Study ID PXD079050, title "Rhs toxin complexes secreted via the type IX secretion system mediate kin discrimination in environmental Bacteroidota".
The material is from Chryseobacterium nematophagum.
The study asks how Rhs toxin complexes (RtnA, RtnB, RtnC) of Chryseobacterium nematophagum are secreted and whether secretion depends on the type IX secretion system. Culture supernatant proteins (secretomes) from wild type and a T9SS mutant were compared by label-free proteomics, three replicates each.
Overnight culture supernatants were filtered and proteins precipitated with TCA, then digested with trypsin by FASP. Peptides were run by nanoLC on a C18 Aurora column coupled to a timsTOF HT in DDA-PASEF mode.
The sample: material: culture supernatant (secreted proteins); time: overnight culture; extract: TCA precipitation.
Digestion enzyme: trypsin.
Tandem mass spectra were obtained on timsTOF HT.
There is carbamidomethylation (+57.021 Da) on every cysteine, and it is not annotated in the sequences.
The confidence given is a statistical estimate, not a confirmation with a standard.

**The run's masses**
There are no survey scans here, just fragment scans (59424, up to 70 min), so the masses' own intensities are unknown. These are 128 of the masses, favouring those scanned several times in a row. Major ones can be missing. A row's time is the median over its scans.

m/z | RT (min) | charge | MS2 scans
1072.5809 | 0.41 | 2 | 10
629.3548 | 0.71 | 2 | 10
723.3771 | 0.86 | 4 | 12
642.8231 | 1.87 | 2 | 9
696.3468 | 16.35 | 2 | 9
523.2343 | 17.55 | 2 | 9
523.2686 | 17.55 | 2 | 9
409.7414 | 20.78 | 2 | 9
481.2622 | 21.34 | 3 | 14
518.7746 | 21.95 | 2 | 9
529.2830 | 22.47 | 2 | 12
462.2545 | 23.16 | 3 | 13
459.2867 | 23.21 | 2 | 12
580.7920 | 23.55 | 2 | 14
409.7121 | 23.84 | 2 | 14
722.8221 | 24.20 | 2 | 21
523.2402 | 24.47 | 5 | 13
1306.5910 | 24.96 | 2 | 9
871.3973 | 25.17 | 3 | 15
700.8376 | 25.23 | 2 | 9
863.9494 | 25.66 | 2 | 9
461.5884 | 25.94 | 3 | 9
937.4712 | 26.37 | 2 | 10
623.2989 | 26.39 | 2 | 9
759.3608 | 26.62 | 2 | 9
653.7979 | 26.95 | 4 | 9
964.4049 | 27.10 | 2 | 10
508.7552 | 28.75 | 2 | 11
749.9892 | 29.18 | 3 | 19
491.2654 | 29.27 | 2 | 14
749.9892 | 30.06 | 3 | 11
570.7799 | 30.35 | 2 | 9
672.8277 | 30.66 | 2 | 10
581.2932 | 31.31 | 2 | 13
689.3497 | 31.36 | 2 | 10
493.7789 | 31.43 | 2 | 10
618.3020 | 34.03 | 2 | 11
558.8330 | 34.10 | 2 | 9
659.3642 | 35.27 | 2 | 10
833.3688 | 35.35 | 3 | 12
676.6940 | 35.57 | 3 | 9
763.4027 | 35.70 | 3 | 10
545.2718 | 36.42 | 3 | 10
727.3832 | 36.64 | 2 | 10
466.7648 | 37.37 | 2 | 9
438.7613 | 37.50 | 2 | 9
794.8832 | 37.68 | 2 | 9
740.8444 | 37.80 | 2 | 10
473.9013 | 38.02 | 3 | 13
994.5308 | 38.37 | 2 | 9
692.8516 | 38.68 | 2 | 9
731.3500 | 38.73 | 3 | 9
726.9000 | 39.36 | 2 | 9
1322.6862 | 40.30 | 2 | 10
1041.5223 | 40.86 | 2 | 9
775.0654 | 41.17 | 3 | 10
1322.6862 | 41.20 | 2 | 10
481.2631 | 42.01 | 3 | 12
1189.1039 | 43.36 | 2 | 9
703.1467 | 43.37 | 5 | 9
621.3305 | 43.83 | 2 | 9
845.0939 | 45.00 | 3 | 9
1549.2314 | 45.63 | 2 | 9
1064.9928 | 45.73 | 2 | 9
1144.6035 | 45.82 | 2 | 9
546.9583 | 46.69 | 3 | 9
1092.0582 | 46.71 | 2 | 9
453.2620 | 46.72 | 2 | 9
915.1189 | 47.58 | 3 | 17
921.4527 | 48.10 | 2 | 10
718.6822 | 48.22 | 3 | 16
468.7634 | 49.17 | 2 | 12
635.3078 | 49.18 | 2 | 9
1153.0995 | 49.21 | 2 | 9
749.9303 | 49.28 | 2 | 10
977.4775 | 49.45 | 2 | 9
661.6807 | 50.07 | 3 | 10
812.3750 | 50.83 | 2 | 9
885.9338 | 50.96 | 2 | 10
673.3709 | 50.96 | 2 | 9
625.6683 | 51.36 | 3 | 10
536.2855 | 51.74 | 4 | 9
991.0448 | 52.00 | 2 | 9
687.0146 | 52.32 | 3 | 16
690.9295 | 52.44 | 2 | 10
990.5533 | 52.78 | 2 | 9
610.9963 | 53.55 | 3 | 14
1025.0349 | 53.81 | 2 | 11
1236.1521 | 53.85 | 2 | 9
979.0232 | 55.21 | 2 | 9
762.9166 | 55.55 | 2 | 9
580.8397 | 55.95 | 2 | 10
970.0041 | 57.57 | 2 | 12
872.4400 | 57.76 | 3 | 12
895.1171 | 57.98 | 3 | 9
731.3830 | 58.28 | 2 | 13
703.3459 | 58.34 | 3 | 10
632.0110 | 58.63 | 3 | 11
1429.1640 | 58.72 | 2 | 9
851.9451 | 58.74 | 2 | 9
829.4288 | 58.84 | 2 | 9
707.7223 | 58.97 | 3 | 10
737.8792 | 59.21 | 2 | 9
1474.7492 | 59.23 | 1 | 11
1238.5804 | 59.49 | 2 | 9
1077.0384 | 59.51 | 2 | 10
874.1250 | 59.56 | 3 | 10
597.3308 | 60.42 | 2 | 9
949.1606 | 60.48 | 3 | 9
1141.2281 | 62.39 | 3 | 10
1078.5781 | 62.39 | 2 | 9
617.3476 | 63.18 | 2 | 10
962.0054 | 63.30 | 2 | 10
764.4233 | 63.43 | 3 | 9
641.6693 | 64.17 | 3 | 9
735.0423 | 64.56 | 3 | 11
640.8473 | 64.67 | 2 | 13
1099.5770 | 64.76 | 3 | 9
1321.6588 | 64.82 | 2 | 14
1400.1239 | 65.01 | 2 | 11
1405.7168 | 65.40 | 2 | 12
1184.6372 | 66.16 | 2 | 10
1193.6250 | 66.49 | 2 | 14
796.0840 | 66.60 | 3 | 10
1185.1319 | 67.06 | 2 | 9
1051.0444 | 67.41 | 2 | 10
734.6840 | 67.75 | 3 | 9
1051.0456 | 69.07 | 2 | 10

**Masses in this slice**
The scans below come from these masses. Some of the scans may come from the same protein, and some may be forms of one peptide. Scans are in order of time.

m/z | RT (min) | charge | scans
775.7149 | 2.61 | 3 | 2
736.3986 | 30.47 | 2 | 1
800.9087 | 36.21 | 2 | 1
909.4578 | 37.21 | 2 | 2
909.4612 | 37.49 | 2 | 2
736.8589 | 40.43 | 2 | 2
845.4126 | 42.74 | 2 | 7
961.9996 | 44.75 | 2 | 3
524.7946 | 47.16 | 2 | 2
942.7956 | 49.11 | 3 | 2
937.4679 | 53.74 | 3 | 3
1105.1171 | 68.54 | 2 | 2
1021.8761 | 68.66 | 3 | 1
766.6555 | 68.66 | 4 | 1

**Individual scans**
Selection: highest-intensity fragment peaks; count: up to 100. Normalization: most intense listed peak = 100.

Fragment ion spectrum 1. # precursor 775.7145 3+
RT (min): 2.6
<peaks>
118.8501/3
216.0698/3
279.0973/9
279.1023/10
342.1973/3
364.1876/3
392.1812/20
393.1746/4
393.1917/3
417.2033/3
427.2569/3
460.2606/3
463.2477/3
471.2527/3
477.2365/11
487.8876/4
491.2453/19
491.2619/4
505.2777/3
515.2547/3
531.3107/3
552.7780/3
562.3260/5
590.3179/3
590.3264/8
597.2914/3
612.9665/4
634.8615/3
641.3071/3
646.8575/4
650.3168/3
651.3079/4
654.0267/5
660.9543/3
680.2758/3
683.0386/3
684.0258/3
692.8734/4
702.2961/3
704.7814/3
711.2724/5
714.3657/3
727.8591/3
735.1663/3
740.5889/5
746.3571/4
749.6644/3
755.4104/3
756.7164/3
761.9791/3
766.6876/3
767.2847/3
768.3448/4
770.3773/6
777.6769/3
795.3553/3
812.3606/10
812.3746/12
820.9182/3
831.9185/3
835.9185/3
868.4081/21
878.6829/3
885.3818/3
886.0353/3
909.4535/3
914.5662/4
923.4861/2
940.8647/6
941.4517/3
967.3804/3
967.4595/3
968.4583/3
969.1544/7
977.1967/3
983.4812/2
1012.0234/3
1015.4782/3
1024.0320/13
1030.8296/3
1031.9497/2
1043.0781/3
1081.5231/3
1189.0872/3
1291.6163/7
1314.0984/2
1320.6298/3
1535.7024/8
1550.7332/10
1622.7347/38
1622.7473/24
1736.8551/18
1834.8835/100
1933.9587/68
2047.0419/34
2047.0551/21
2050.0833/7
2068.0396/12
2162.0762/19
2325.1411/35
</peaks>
Match: YDIVVISDEVYREYVYDGK (confidence 99%)
Fragment assignments:
* 515.25 = y8 2+
* 1291.62 = y10 +VY
* 1535.70 = y12 +DE
* 768.34 = y12 2+
* 1622.73 = y13 +S
* 868.41 = y14 2+ +I
* 1834.88 = y15 +V
* 1933.96 = y16 +V
* 2047.04 = y17 +I
* 1024.03 = y17 2+
* 2162.08 = y18 +D
* 1081.52 = y18 2+
* 279.10 = b2 +YD
* 392.18 = b3 +I
* 491.25 = b4 +V
* 590.32 = b5 +V
* 364.19 = a3
* 562.33 = a5
* 2325.14 = precursor
* 427.26 = int DIVV

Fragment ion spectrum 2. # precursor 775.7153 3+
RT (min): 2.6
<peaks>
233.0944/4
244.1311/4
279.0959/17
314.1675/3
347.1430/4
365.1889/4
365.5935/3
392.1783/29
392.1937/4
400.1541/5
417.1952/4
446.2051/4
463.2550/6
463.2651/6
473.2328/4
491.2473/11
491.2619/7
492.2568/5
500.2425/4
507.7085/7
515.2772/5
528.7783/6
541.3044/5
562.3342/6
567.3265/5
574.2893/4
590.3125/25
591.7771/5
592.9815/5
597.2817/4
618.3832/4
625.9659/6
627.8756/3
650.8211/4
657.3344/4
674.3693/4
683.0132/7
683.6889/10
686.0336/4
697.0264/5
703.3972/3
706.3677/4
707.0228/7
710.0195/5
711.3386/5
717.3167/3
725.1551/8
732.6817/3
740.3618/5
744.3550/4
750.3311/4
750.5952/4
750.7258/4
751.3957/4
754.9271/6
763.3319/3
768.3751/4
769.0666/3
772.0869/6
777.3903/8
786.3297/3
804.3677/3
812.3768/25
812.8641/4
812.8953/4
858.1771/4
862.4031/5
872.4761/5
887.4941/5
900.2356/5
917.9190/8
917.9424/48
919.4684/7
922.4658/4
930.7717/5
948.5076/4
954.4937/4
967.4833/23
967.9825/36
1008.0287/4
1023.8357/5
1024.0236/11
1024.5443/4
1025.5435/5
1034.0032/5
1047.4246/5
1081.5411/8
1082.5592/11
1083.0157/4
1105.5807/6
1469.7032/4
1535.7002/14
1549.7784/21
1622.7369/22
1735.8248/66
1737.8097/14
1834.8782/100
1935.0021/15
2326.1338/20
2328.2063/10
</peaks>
The same precursor as scan 1 and at about the same time. The peaks in common include scan 1's b3, b4, b5, y12, y13, y15, y17 2+ and y18 2+.
Match: YDIVVISDEVYREYVYDGK (confidence 99%)
Fragment assignments:
* 744.36 = y6
* 1535.70 = y12
* 1622.74 = y13 +S
* 1735.82 = y14 +I
* 1834.88 = y15 +V
* 917.94 = y15 2+
* 967.48 = y16 2+ +V
* 1024.02 = y17 2+ +I
* 683.01 = y17 3+
* 1081.54 = y18 2+ +D
* 279.10 = b2 +YD
* 392.18 = b3 +I
* 491.25 = b4 +V
* 590.31 = b5 +V
* 703.40 = b6 +I
* 922.47 = b15 2+
* 473.23 = b4-H2O
* 463.26 = a4
* 967.98 = y16 2+ 13C

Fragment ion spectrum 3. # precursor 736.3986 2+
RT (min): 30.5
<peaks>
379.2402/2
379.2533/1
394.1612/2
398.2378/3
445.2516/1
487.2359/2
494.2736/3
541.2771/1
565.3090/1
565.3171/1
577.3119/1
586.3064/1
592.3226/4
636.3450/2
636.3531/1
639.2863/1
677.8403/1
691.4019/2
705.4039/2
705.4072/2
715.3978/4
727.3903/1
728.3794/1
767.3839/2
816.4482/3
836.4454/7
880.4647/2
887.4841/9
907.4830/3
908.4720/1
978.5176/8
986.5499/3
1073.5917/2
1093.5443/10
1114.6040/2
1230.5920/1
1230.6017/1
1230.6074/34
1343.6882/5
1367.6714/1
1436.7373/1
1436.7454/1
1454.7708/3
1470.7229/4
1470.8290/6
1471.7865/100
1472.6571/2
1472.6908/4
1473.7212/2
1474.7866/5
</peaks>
Match: KIHDAAMLFAQAR (confidence 99%)
Fragment assignments:
* 445.25 = y4
* 592.32 = y5 +F
* 705.40 = y6 +L
* 836.45 = y7 +M
* 907.48 = y8 +A
* 978.52 = y9 +A
* 1093.54 = y10 +D
* 1230.61 = y11 +H
* 1343.69 = y12 +I
* 379.24 = b3 +KIH
* 494.27 = b4 +D
* 565.31 = b5 +A
* 636.35 = b6 +A
* 767.38 = b7 +M
* 880.46 = b8 +L
* 541.28 = b10-NH3 2+
* 727.39 = precursor-H2O 2+
* 1471.79 = precursor
Probable second peptide in the scan: LMNQVATPAVETAK, 2+, precursor 736.90. Ions: b4 487.24, y7 715.40, y8 816.45, y9 887.48, y10 986.55, y11 1114.60

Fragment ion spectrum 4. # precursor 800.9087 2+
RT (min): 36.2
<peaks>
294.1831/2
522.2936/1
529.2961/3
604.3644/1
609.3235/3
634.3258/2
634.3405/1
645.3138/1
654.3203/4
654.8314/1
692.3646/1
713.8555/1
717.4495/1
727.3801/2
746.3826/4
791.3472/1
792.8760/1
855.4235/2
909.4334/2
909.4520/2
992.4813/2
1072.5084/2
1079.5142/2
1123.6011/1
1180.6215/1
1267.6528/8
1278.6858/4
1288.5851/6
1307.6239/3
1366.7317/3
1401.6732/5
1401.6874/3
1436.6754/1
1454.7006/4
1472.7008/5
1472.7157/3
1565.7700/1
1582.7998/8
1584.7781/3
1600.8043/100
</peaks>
Match: KALTDYYHSLDFK (confidence 99%)
Fragment assignments:
* 294.18 = y2 +FK
* 522.29 = y4 +LD
* 609.32 = y5 +S
* 746.38 = y6 +H
* 909.45 = y7 +Y
* 1072.51 = y8 +Y
* 1288.59 = y10 +TD
* 1401.67 = y11 +L
* 1472.70 = y12 +A
* 529.30 = b5
* 692.36 = b6 +Y
* 855.42 = b7 +Y
* 992.48 = b8 +H
* 1079.51 = b9 +S
* 1307.62 = b11 +LD
* 654.32 = b11 2+
* 1454.70 = b12 +F
* 645.31 = b11-H2O 2+
* 1436.68 = b12-H2O
* 1600.80 = precursor

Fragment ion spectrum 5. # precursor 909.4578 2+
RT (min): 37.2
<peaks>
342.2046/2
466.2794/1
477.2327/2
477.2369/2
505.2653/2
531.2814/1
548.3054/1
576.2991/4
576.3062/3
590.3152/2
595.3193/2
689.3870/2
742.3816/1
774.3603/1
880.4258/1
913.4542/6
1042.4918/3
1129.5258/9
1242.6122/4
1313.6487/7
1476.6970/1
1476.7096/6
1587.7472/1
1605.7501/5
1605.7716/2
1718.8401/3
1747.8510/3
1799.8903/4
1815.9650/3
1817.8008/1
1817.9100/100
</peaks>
Match: VLEYALSEGNFEYRK (confidence 99%)
Fragment assignments:
* 466.28 = y3 +YRK
* 595.32 = y4 +E
* 742.38 = y5 +F
* 913.45 = y7 +GN
* 1042.49 = y8 +E
* 1129.53 = y9 +S
* 1242.61 = y10 +L
* 1313.65 = y11 +A
* 1476.71 = y12 +Y
* 1605.75 = y13 +E
* 1718.84 = y14 +L
* 342.20 = b3 +VLE
* 505.27 = b4 +Y
* 576.31 = b5 +A
* 689.39 = b6 +L
* 1587.75 = y13-H2O
* 548.31 = a5
* 1817.91 = precursor
* 477.23 = int LEYA

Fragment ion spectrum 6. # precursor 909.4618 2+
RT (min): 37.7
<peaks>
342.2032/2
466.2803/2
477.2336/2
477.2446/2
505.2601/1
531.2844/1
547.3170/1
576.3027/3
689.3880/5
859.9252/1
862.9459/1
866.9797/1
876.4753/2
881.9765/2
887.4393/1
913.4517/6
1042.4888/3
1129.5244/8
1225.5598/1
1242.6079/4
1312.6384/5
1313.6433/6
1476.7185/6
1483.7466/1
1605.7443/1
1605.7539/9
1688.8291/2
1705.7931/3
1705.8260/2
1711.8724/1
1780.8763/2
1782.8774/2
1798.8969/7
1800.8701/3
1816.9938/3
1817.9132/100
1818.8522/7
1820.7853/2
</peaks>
The same precursor as scan 5. Recurring here: scan 5's y3, y7, y8, y9, y10, y11, y12 and y13.
Match: VLEYALSEGNFEYRK (confidence 99%)
Fragment assignments:
* 466.28 = y3 +YRK
* 913.45 = y7
* 1042.49 = y8 +E
* 1129.52 = y9 +S
* 1242.61 = y10 +L
* 1313.64 = y11 +A
* 1476.72 = y12 +Y
* 1605.75 = y13 +E
* 859.93 = y14 2+ +L
* 342.20 = b3 +VLE
* 505.26 = b4 +Y
* 576.30 = b5 +A
* 689.39 = b6 +L
* 887.44 = b8-H2O
* 1817.91 = precursor
* 477.23 = int LEYA

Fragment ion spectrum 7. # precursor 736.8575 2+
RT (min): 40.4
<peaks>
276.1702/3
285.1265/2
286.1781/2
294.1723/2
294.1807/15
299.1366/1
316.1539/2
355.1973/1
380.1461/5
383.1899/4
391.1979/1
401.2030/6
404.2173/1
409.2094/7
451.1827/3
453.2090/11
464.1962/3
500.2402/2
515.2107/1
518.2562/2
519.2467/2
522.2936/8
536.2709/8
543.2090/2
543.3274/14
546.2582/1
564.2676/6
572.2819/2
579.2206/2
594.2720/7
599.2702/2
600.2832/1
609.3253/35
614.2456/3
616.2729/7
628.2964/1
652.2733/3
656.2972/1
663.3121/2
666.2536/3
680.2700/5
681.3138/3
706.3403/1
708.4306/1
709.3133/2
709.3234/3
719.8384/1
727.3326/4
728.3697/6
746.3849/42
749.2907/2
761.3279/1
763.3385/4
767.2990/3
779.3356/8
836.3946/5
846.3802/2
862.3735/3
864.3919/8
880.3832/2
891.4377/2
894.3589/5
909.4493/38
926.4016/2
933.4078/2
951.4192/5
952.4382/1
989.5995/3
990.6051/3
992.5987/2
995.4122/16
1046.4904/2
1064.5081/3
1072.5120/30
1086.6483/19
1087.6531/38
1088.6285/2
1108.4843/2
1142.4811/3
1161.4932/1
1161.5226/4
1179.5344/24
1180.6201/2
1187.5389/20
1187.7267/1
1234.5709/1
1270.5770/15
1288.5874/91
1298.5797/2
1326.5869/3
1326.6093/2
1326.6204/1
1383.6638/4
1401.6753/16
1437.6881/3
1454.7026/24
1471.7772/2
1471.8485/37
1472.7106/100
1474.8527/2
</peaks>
Relative to scan 4, this peptide measures about 128.10 Da lighter. The peaks in common include scan 4's y2, y4, y5, y6, y7, y8, y10 and y11. Moved by the same mass: scan 4's b5 to 401.20 (b4 here), b6 to 564.27 (b5 here), b7 to 727.33 (b6 here), b8 to 864.39 (b7 here), b9 to 951.42 (b8 here).
Match: ALTDYYHSLDFK (confidence 99%)
Fragment assignments:
* 294.18 = y2 +FK
* 409.21 = y3 +D
* 522.29 = y4 +L
* 609.33 = y5 +S
* 746.38 = y6 +H
* 909.45 = y7 +Y
* 1072.51 = y8 +Y
* 1187.54 = y9 +D
* 594.27 = y9 2+
* 1288.59 = y10 +T
* 1401.68 = y11 +L
* 286.18 = b3 +ALT
* 401.20 = b4 +D
* 564.27 = b5 +Y
* 727.33 = b6 +Y
* 864.39 = b7 +H
* 951.42 = b8 +S
* 1064.51 = b9 +L
* 1179.53 = b10 +D
* 1326.61 = b11 +F
* 276.17 = y2-H2O
* 391.20 = y3-H2O
* 728.37 = y6-H2O
* 891.44 = y7-H2O
* 1270.58 = y10-H2O
* 1383.66 = y11-H2O
* 383.19 = b4-H2O
* 546.26 = b5-H2O
* 709.32 = b6-H2O
* 846.38 = b7-H2O
* 933.41 = b8-H2O
* 1046.49 = b9-H2O
* 1161.52 = b10-H2O
* 536.27 = a5
* 836.39 = a7
* 1472.71 = precursor
* 316.15 = int SLD
* 380.15 = int TDY
* 453.21 = int HSLD
* 464.20 = int YYH
* 543.21 = int TDYY
* 579.22 = int DYYH

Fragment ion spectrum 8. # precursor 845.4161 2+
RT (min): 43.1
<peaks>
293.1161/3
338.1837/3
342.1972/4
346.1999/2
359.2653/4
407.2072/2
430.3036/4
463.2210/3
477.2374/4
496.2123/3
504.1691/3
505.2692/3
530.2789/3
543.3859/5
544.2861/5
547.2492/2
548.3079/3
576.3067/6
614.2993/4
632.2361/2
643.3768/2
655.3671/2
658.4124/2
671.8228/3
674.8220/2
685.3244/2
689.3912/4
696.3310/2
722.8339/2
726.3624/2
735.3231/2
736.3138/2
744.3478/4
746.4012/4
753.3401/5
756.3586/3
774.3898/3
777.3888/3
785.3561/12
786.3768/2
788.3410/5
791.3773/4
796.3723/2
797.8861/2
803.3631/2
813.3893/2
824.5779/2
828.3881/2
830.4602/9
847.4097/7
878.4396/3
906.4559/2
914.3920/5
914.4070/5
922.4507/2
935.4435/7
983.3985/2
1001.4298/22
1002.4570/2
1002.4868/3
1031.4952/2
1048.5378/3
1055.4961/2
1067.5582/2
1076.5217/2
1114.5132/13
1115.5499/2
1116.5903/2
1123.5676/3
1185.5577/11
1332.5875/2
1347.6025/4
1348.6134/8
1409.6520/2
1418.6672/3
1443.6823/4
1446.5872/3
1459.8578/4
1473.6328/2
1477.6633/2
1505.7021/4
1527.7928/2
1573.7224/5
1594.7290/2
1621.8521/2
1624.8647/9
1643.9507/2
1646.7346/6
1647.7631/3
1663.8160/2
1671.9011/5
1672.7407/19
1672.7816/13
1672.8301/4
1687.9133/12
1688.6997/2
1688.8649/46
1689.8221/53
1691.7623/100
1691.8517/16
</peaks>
Against scan 5, this peptide measures about 128.08 Da lighter. Shared peaks include scan 5's b3, b4, b5 and b6. Shifted by that mass: that scan's y5 to 614.30 (y4 here), y7 to 785.36 (y6 here), y8 to 914.41 (y7 here), y9 to 1001.43 (y8 here), y10 to 1114.51 (y9 here).
Match: VLEYALSEGNFEYR (confidence 99%)
Fragment assignments:
* 338.18 = y2 +YR
* 614.30 = y4 +FE
* 785.36 = y6 +GN
* 914.41 = y7 +E
* 1001.43 = y8 +S
* 1114.51 = y9 +L
* 1185.56 = y10 +A
* 1348.61 = y11 +Y
* 674.82 = y11 2+
* 1477.66 = y12 +E
* 342.20 = b3 +VLE
* 505.27 = b4 +Y
* 576.31 = b5 +A
* 689.39 = b6 +L
* 1076.52 = b10
* 1573.72 = y13-NH3
* 548.31 = a5
* 1048.54 = a10
* 1689.82 = precursor

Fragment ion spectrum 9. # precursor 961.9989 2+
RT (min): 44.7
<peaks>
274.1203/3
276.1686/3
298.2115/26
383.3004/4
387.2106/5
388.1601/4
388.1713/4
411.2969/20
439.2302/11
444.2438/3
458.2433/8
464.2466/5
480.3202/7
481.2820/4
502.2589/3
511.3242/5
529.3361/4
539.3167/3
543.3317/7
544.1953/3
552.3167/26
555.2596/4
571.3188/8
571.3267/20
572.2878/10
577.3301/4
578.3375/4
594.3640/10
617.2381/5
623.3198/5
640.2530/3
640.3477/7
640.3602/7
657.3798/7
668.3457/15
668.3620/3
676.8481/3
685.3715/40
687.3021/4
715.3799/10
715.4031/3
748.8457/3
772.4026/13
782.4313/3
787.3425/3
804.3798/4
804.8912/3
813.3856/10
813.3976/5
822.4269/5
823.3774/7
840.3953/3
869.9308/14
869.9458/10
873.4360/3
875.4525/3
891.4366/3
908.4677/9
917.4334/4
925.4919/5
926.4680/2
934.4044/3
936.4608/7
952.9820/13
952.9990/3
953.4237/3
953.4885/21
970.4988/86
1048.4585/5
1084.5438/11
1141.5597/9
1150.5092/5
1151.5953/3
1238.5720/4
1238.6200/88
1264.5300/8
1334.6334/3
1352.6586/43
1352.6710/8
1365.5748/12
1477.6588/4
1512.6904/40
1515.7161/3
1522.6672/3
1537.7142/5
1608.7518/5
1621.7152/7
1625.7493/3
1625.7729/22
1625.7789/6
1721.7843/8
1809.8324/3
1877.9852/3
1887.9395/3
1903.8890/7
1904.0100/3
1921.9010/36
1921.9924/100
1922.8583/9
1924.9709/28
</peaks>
Match: AIIICNPGNPTGYLYTR (confidence 99%)
Fragment assignments:
* 276.17 = y2 +TR
* 439.23 = y3 +Y
* 552.32 = y4 +L
* 715.38 = y5 +Y
* 772.40 = y6 +G
* 873.44 = y7 +T
* 970.50 = y8 +P
* 1084.54 = y9 +N
* 1141.56 = y10 +G
* 1238.62 = y11 +P
* 1352.66 = y12 +N
* 1512.69 = y13 +C
* 1625.77 = y14 +I
* 813.39 = y14 2+
* 869.93 = y15 2+ +I
* 926.47 = y16 2+ +I
* 298.21 = b3 +AII
* 411.30 = b4 +I
* 571.33 = b5 +C
* 685.37 = b6 +N
* 782.43 = b7 +P
* 953.49 = b9 +GN
* 1151.60 = b11 +PT
* 1334.63 = y12-H2O
* 1608.75 = y14-NH3
* 804.38 = y14-H2O 2+
* 804.89 = y14-NH3 2+
* 668.35 = b6-NH3
* 822.43 = b8-NH3
* 936.46 = b9-NH3
* 383.30 = a4
* 543.33 = a5
* 657.38 = a6
* 925.49 = a9
* 952.98 = precursor-H2O 2+
* 274.12 = int IC

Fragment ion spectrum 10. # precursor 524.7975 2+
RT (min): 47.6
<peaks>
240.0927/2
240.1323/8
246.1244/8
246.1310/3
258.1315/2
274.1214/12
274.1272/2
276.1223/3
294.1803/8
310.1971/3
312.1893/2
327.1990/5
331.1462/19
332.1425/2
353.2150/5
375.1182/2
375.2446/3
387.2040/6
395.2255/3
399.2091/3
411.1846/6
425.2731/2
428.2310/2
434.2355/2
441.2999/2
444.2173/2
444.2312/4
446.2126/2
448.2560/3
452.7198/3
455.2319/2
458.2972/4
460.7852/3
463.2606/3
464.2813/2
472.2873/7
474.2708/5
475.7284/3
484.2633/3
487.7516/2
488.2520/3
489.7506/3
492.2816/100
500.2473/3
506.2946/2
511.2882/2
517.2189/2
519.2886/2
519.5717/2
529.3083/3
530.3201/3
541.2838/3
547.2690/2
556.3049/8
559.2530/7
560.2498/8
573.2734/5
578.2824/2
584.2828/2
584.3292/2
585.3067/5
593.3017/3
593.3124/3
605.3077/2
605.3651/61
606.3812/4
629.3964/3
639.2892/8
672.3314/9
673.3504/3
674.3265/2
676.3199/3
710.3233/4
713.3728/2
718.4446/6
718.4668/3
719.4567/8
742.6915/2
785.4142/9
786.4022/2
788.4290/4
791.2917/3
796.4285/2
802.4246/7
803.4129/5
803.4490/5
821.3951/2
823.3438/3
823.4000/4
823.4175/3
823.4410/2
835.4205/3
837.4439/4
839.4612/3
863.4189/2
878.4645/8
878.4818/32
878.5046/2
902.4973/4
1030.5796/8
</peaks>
Match: IGCLLTR[+0.9840]SK (confidence 65%)
Fragment assignments:
* 492.28 = y4
* 605.37 = y5 +L
* 718.44 = y6 +L
* 878.48 = y7 +C
* 331.15 = b3 +IGC
* 444.23 = b4 +L
* 474.27 = y4-H2O
* 294.18 = y5-H2O 2+
* 246.13 = int CL-CO
* 274.12 = int CL

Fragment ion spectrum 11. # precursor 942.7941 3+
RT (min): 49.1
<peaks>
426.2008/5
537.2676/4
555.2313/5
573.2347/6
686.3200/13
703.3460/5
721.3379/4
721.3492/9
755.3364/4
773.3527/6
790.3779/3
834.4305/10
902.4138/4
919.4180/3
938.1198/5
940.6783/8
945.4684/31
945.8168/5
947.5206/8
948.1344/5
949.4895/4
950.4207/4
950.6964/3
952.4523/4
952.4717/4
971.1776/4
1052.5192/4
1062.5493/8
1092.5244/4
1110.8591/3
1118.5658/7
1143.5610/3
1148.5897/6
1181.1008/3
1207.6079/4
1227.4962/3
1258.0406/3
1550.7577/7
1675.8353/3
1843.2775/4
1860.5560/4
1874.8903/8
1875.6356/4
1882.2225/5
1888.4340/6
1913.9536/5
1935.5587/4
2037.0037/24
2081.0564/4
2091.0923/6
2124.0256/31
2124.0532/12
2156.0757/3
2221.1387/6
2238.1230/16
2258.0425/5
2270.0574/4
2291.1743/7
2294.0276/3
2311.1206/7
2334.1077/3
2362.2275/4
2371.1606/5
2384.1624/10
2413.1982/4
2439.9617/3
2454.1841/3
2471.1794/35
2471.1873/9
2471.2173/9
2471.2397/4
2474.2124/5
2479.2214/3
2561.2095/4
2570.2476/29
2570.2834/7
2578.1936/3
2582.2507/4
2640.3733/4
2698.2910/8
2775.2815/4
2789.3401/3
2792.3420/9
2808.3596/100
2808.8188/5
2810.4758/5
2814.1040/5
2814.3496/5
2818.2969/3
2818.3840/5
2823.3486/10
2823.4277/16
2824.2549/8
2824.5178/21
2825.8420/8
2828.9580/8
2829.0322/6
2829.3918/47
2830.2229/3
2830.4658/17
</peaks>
Match: QQVSM[+15.9949]LSFPELSENCIIIDSESKR (confidence 90%)
Fragment assignments:
* 721.35 = y6
* 834.43 = y7 +I
* 947.52 = y8 +I
* 1550.76 = y13
* 945.47 = y16 2+ +PEL
* 2037.00 = y17 +F
* 2124.03 = y18 +S
* 2384.16 = y20 +M[+15.9949]L
* 2471.18 = y21 +S
* 2570.25 = y22 +V
* 2698.29 = y23 +Q
* 703.35 = b6
* 790.38 = b7 +S
* 2454.18 = y21-NH3
* 426.20 = b4-NH3
* 573.23 = b5-NH3
* 686.32 = b6-NH3
* 773.35 = b7-NH3

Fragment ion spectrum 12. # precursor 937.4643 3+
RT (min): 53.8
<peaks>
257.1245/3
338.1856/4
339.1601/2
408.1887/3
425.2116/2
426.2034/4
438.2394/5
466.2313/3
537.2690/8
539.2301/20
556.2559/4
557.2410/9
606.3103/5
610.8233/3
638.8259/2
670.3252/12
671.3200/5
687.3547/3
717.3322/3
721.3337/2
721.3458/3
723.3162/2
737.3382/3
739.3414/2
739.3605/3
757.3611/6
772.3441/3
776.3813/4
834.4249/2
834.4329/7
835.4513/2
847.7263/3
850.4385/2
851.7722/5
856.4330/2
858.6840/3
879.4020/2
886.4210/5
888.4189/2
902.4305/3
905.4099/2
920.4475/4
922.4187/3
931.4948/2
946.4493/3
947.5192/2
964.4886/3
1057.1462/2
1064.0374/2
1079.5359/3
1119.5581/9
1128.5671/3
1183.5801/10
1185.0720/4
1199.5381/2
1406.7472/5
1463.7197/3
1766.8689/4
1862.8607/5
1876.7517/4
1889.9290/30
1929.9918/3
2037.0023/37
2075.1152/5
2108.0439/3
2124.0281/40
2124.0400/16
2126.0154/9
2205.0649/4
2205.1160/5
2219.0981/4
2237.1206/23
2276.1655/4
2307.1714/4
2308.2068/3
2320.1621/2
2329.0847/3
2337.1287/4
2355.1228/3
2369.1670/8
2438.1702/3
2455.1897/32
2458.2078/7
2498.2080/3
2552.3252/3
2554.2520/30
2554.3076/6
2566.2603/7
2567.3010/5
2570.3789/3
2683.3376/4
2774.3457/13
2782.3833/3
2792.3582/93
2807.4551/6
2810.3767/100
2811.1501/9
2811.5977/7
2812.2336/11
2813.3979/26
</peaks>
Against scan 11, this peptide measures about 15.99 Da lighter. The peaks in common include scan 11's y6, y7, y8, y17 and y18. Moved by the same mass: that scan's b6 to 687.35, y21 to 2455.19, y22 to 2554.25.
Match: QQVSMLSFPELSENCIIIDSESKR (confidence 99%)
Fragment assignments:
* 721.35 = y6
* 834.43 = y7 +I
* 947.52 = y8 +I
* 610.82 = y10 2+ +CI
* 1463.72 = y12 +EN
* 1889.93 = y16
* 2037.00 = y17 +F
* 2124.03 = y18 +S
* 2237.12 = y19 +L
* 2455.19 = y21 +SM
* 2554.25 = y22 +V
* 257.12 = b2 +QQ
* 687.35 = b6
* 2205.06 = b19
* 888.42 = y15-NH3 2+
* 2219.10 = y19-H2O
* 2438.17 = y21-NH3
* 338.19 = b3-H2O
* 425.21 = b4-H2O
* 426.20 = b4-NH3
* 556.26 = b5-H2O
* 557.24 = b5-NH3
* 670.33 = b6-NH3
* 757.36 = b7-NH3
* 2810.38 = precursor

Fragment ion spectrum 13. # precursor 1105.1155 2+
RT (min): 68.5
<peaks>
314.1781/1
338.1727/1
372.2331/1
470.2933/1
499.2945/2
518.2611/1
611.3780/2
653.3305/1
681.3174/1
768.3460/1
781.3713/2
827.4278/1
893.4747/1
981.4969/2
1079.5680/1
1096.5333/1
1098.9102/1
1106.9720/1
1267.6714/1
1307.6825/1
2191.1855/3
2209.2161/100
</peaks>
Match: LAEIALKYDIVVISDEVYR (confidence 90%)
Fragment assignments:
* 681.32 = y5
* 768.35 = y6 +S
* 1079.57 = y9 +VVI
* 1307.68 = y11 +DI
* 611.38 = b6
* 2209.22 = precursor

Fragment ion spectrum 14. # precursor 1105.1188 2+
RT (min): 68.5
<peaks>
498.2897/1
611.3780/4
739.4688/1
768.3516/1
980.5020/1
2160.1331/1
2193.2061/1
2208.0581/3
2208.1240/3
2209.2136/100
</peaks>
Match: LAEIALKYDIVVISDEVYR (confidence 90%)
Fragment assignments:
* 768.35 = y6
* 980.50 = y8 +VI
* 498.29 = b5
* 611.38 = b6 +L
* 739.47 = b7 +K
* 2209.21 = precursor

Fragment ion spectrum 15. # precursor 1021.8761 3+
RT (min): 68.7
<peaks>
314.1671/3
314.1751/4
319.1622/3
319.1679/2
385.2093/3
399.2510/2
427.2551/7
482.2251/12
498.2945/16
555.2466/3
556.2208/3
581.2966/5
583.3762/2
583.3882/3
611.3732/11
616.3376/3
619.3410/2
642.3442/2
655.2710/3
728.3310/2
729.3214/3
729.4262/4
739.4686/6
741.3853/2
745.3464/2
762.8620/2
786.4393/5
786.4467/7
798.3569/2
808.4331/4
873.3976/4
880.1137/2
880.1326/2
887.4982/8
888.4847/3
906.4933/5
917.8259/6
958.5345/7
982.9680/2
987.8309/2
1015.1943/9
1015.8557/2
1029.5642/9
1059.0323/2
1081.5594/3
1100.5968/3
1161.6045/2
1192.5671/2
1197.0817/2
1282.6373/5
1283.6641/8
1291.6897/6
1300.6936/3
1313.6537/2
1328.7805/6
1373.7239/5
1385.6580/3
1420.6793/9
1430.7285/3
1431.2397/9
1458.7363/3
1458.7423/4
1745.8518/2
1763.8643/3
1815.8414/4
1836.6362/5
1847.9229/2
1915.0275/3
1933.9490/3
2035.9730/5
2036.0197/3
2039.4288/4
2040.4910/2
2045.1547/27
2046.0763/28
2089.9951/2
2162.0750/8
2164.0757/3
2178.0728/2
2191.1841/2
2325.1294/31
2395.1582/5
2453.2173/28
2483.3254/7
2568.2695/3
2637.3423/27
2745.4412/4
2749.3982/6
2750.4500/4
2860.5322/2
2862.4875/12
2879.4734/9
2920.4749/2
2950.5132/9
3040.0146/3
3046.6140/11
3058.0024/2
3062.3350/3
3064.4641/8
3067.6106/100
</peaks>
Relative to scan 1, the neutral mass is about 738.48 Da heavier. The peaks in common include scan 1's y16 and y18. Shifted by that mass: that scan's b5 to 1328.78 (b12 here).
Match: LAEIALKYDIVVISDEVYREYVYDGK (confidence 99%)
Fragment assignments:
* 319.16 = y3 +DGK
* 482.23 = y4 +Y
* 581.30 = y5 +V
* 873.40 = y7 +EY
* 1192.57 = y9 +YR
* 1420.68 = y11 +EV
* 1933.95 = y16
* 2162.08 = y18 +DI
* 2325.13 = y19 +Y
* 2453.22 = y20 +K
* 1283.66 = y21 2+ +L
* 2637.34 = y22 +A
* 2750.45 = y23 +I
* 2879.47 = y24 +E
* 2950.51 = y25 +A
* 314.17 = b3 +LAE
* 427.26 = b4 +I
* 498.29 = b5 +A
* 611.37 = b6 +L
* 739.47 = b7 +K
* 1328.78 = b12
* 2191.18 = b19
* 2483.33 = b21 +EY
* 1291.69 = b22 2+ +V
* 2745.44 = b23 +Y
* 1430.73 = b24 2+ +D
* 2862.49 = y24-NH3
* 1431.24 = y24-H2O 2+
* 1015.86 = precursor-H2O 3+
* 385.21 = int AEIA
* 555.25 = int EYVY

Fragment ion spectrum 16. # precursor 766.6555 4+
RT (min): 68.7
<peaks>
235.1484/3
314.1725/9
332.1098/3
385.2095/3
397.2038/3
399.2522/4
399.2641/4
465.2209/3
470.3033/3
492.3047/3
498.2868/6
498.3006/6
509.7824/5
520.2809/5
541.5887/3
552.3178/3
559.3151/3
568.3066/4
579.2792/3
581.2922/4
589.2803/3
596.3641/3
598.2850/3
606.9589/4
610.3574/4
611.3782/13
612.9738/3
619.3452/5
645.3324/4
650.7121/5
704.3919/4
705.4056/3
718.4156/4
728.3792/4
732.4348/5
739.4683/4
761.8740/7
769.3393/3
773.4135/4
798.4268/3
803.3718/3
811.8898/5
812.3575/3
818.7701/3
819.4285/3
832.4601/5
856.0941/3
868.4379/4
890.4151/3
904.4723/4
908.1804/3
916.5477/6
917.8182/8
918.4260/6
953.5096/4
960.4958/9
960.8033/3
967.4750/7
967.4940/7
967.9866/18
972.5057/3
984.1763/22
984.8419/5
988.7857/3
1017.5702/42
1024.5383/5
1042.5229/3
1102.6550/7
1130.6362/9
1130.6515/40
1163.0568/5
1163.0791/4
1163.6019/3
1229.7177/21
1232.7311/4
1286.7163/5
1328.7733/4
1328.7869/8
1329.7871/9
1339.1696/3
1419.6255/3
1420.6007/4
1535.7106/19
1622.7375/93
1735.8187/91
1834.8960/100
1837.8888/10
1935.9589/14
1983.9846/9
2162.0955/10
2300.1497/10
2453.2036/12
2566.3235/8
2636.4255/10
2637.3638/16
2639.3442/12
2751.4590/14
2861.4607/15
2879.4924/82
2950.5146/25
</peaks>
Same neutral mass as scan 15, at another charge and at about the same time. Recurring here: that scan's b7, b12, y5, y18, y20, y22, y24 and y25.
Match: LAEIALKYDIVVISDEVYREYVYDGK (confidence 99%)
Fragment assignments:
* 581.29 = y5
* 1535.71 = y12
* 1622.74 = y13 +S
* 541.59 = y13 3+
* 1735.82 = y14 +I
* 579.28 = y14 3+
* 1834.90 = y15 +V
* 967.48 = y16 2+ +V
* 645.33 = y16 3+
* 2162.10 = y18 +DI
* 1163.06 = y19 2+ +Y
* 2453.20 = y20 +K
* 2566.32 = y21 +L
* 856.09 = y21 3+
* 2637.36 = y22 +A
* 2879.49 = y24 +EI
* 960.50 = y24 3+
* 2950.51 = y25 +A
* 984.18 = y25 3+
* 314.17 = b3 +LAE
* 498.29 = b5 +IA
* 611.38 = b6 +L
* 739.47 = b7 +K
* 1017.57 = b9 +YD
* 1130.65 = b10 +I
* 1229.72 = b11 +V
* 1328.79 = b12 +V
* 803.37 = y13-NH3 2+
* 2861.46 = y24-H2O
* 1102.66 = a10
* 332.11 = int SDE
* 385.21 = int AEIA
* 399.26 = int VVIS
* 520.28 = int LKYD
* 1329.79 = b12 13C

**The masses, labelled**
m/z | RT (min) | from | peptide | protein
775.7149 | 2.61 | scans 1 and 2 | YDIVVISDEVYREYVYDGK | Pyridoxal phosphate-dependent aminotransferase (A0A3M7L917)
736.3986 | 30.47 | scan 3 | KIHDAAMLFAQAR | Pyridoxal phosphate-dependent aminotransferase (A0A3M7L917)
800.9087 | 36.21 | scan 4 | KALTDYYHSLDFK | Pyridoxal phosphate-dependent aminotransferase (A0A3M7L917)
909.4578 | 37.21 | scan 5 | VLEYALSEGNFEYRK | Pyridoxal phosphate-dependent aminotransferase (A0A3M7L917)
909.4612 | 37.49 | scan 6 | VLEYALSEGNFEYRK | Pyridoxal phosphate-dependent aminotransferase (A0A3M7L917)
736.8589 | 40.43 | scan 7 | ALTDYYHSLDFK | Pyridoxal phosphate-dependent aminotransferase (A0A3M7L917)
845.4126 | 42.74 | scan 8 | VLEYALSEGNFEYR | Pyridoxal phosphate-dependent aminotransferase (A0A3M7L917)
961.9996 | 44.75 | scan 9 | AIIICNPGNPTGYLYTR | Pyridoxal phosphate-dependent aminotransferase (A0A3M7L917)
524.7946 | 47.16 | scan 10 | IGCLLTR[+0.9840]SK (uncertain) | Pyridoxal phosphate-dependent aminotransferase (A0A3M7L917), if the peptide is right
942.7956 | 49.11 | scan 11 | QQVSM[+15.9949]LSFPELSENCIIIDSESKR | Pyridoxal phosphate-dependent aminotransferase (A0A3M7L917)
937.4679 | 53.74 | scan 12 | QQVSMLSFPELSENCIIIDSESKR | Pyridoxal phosphate-dependent aminotransferase (A0A3M7L917)
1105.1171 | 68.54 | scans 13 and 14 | LAEIALKYDIVVISDEVYR | Pyridoxal phosphate-dependent aminotransferase (A0A3M7L917)
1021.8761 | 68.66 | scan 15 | LAEIALKYDIVVISDEVYREYVYDGK | Pyridoxal phosphate-dependent aminotransferase (A0A3M7L917)
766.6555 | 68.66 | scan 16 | LAEIALKYDIVVISDEVYREYVYDGK | Pyridoxal phosphate-dependent aminotransferase (A0A3M7L917)

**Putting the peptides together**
- Scans 1, 2, 3, 4, 5, 6, 7, 8, 9, 11, 12, 13, 14, 15 and 16: 10 peptides of Pyridoxal phosphate-dependent aminotransferase (D1632_16135, A0A3M7L917). These scans cover residues 60-86, 167-183, 189-238 and 255-267 of its 401 residues. Scan 10 may belong here too.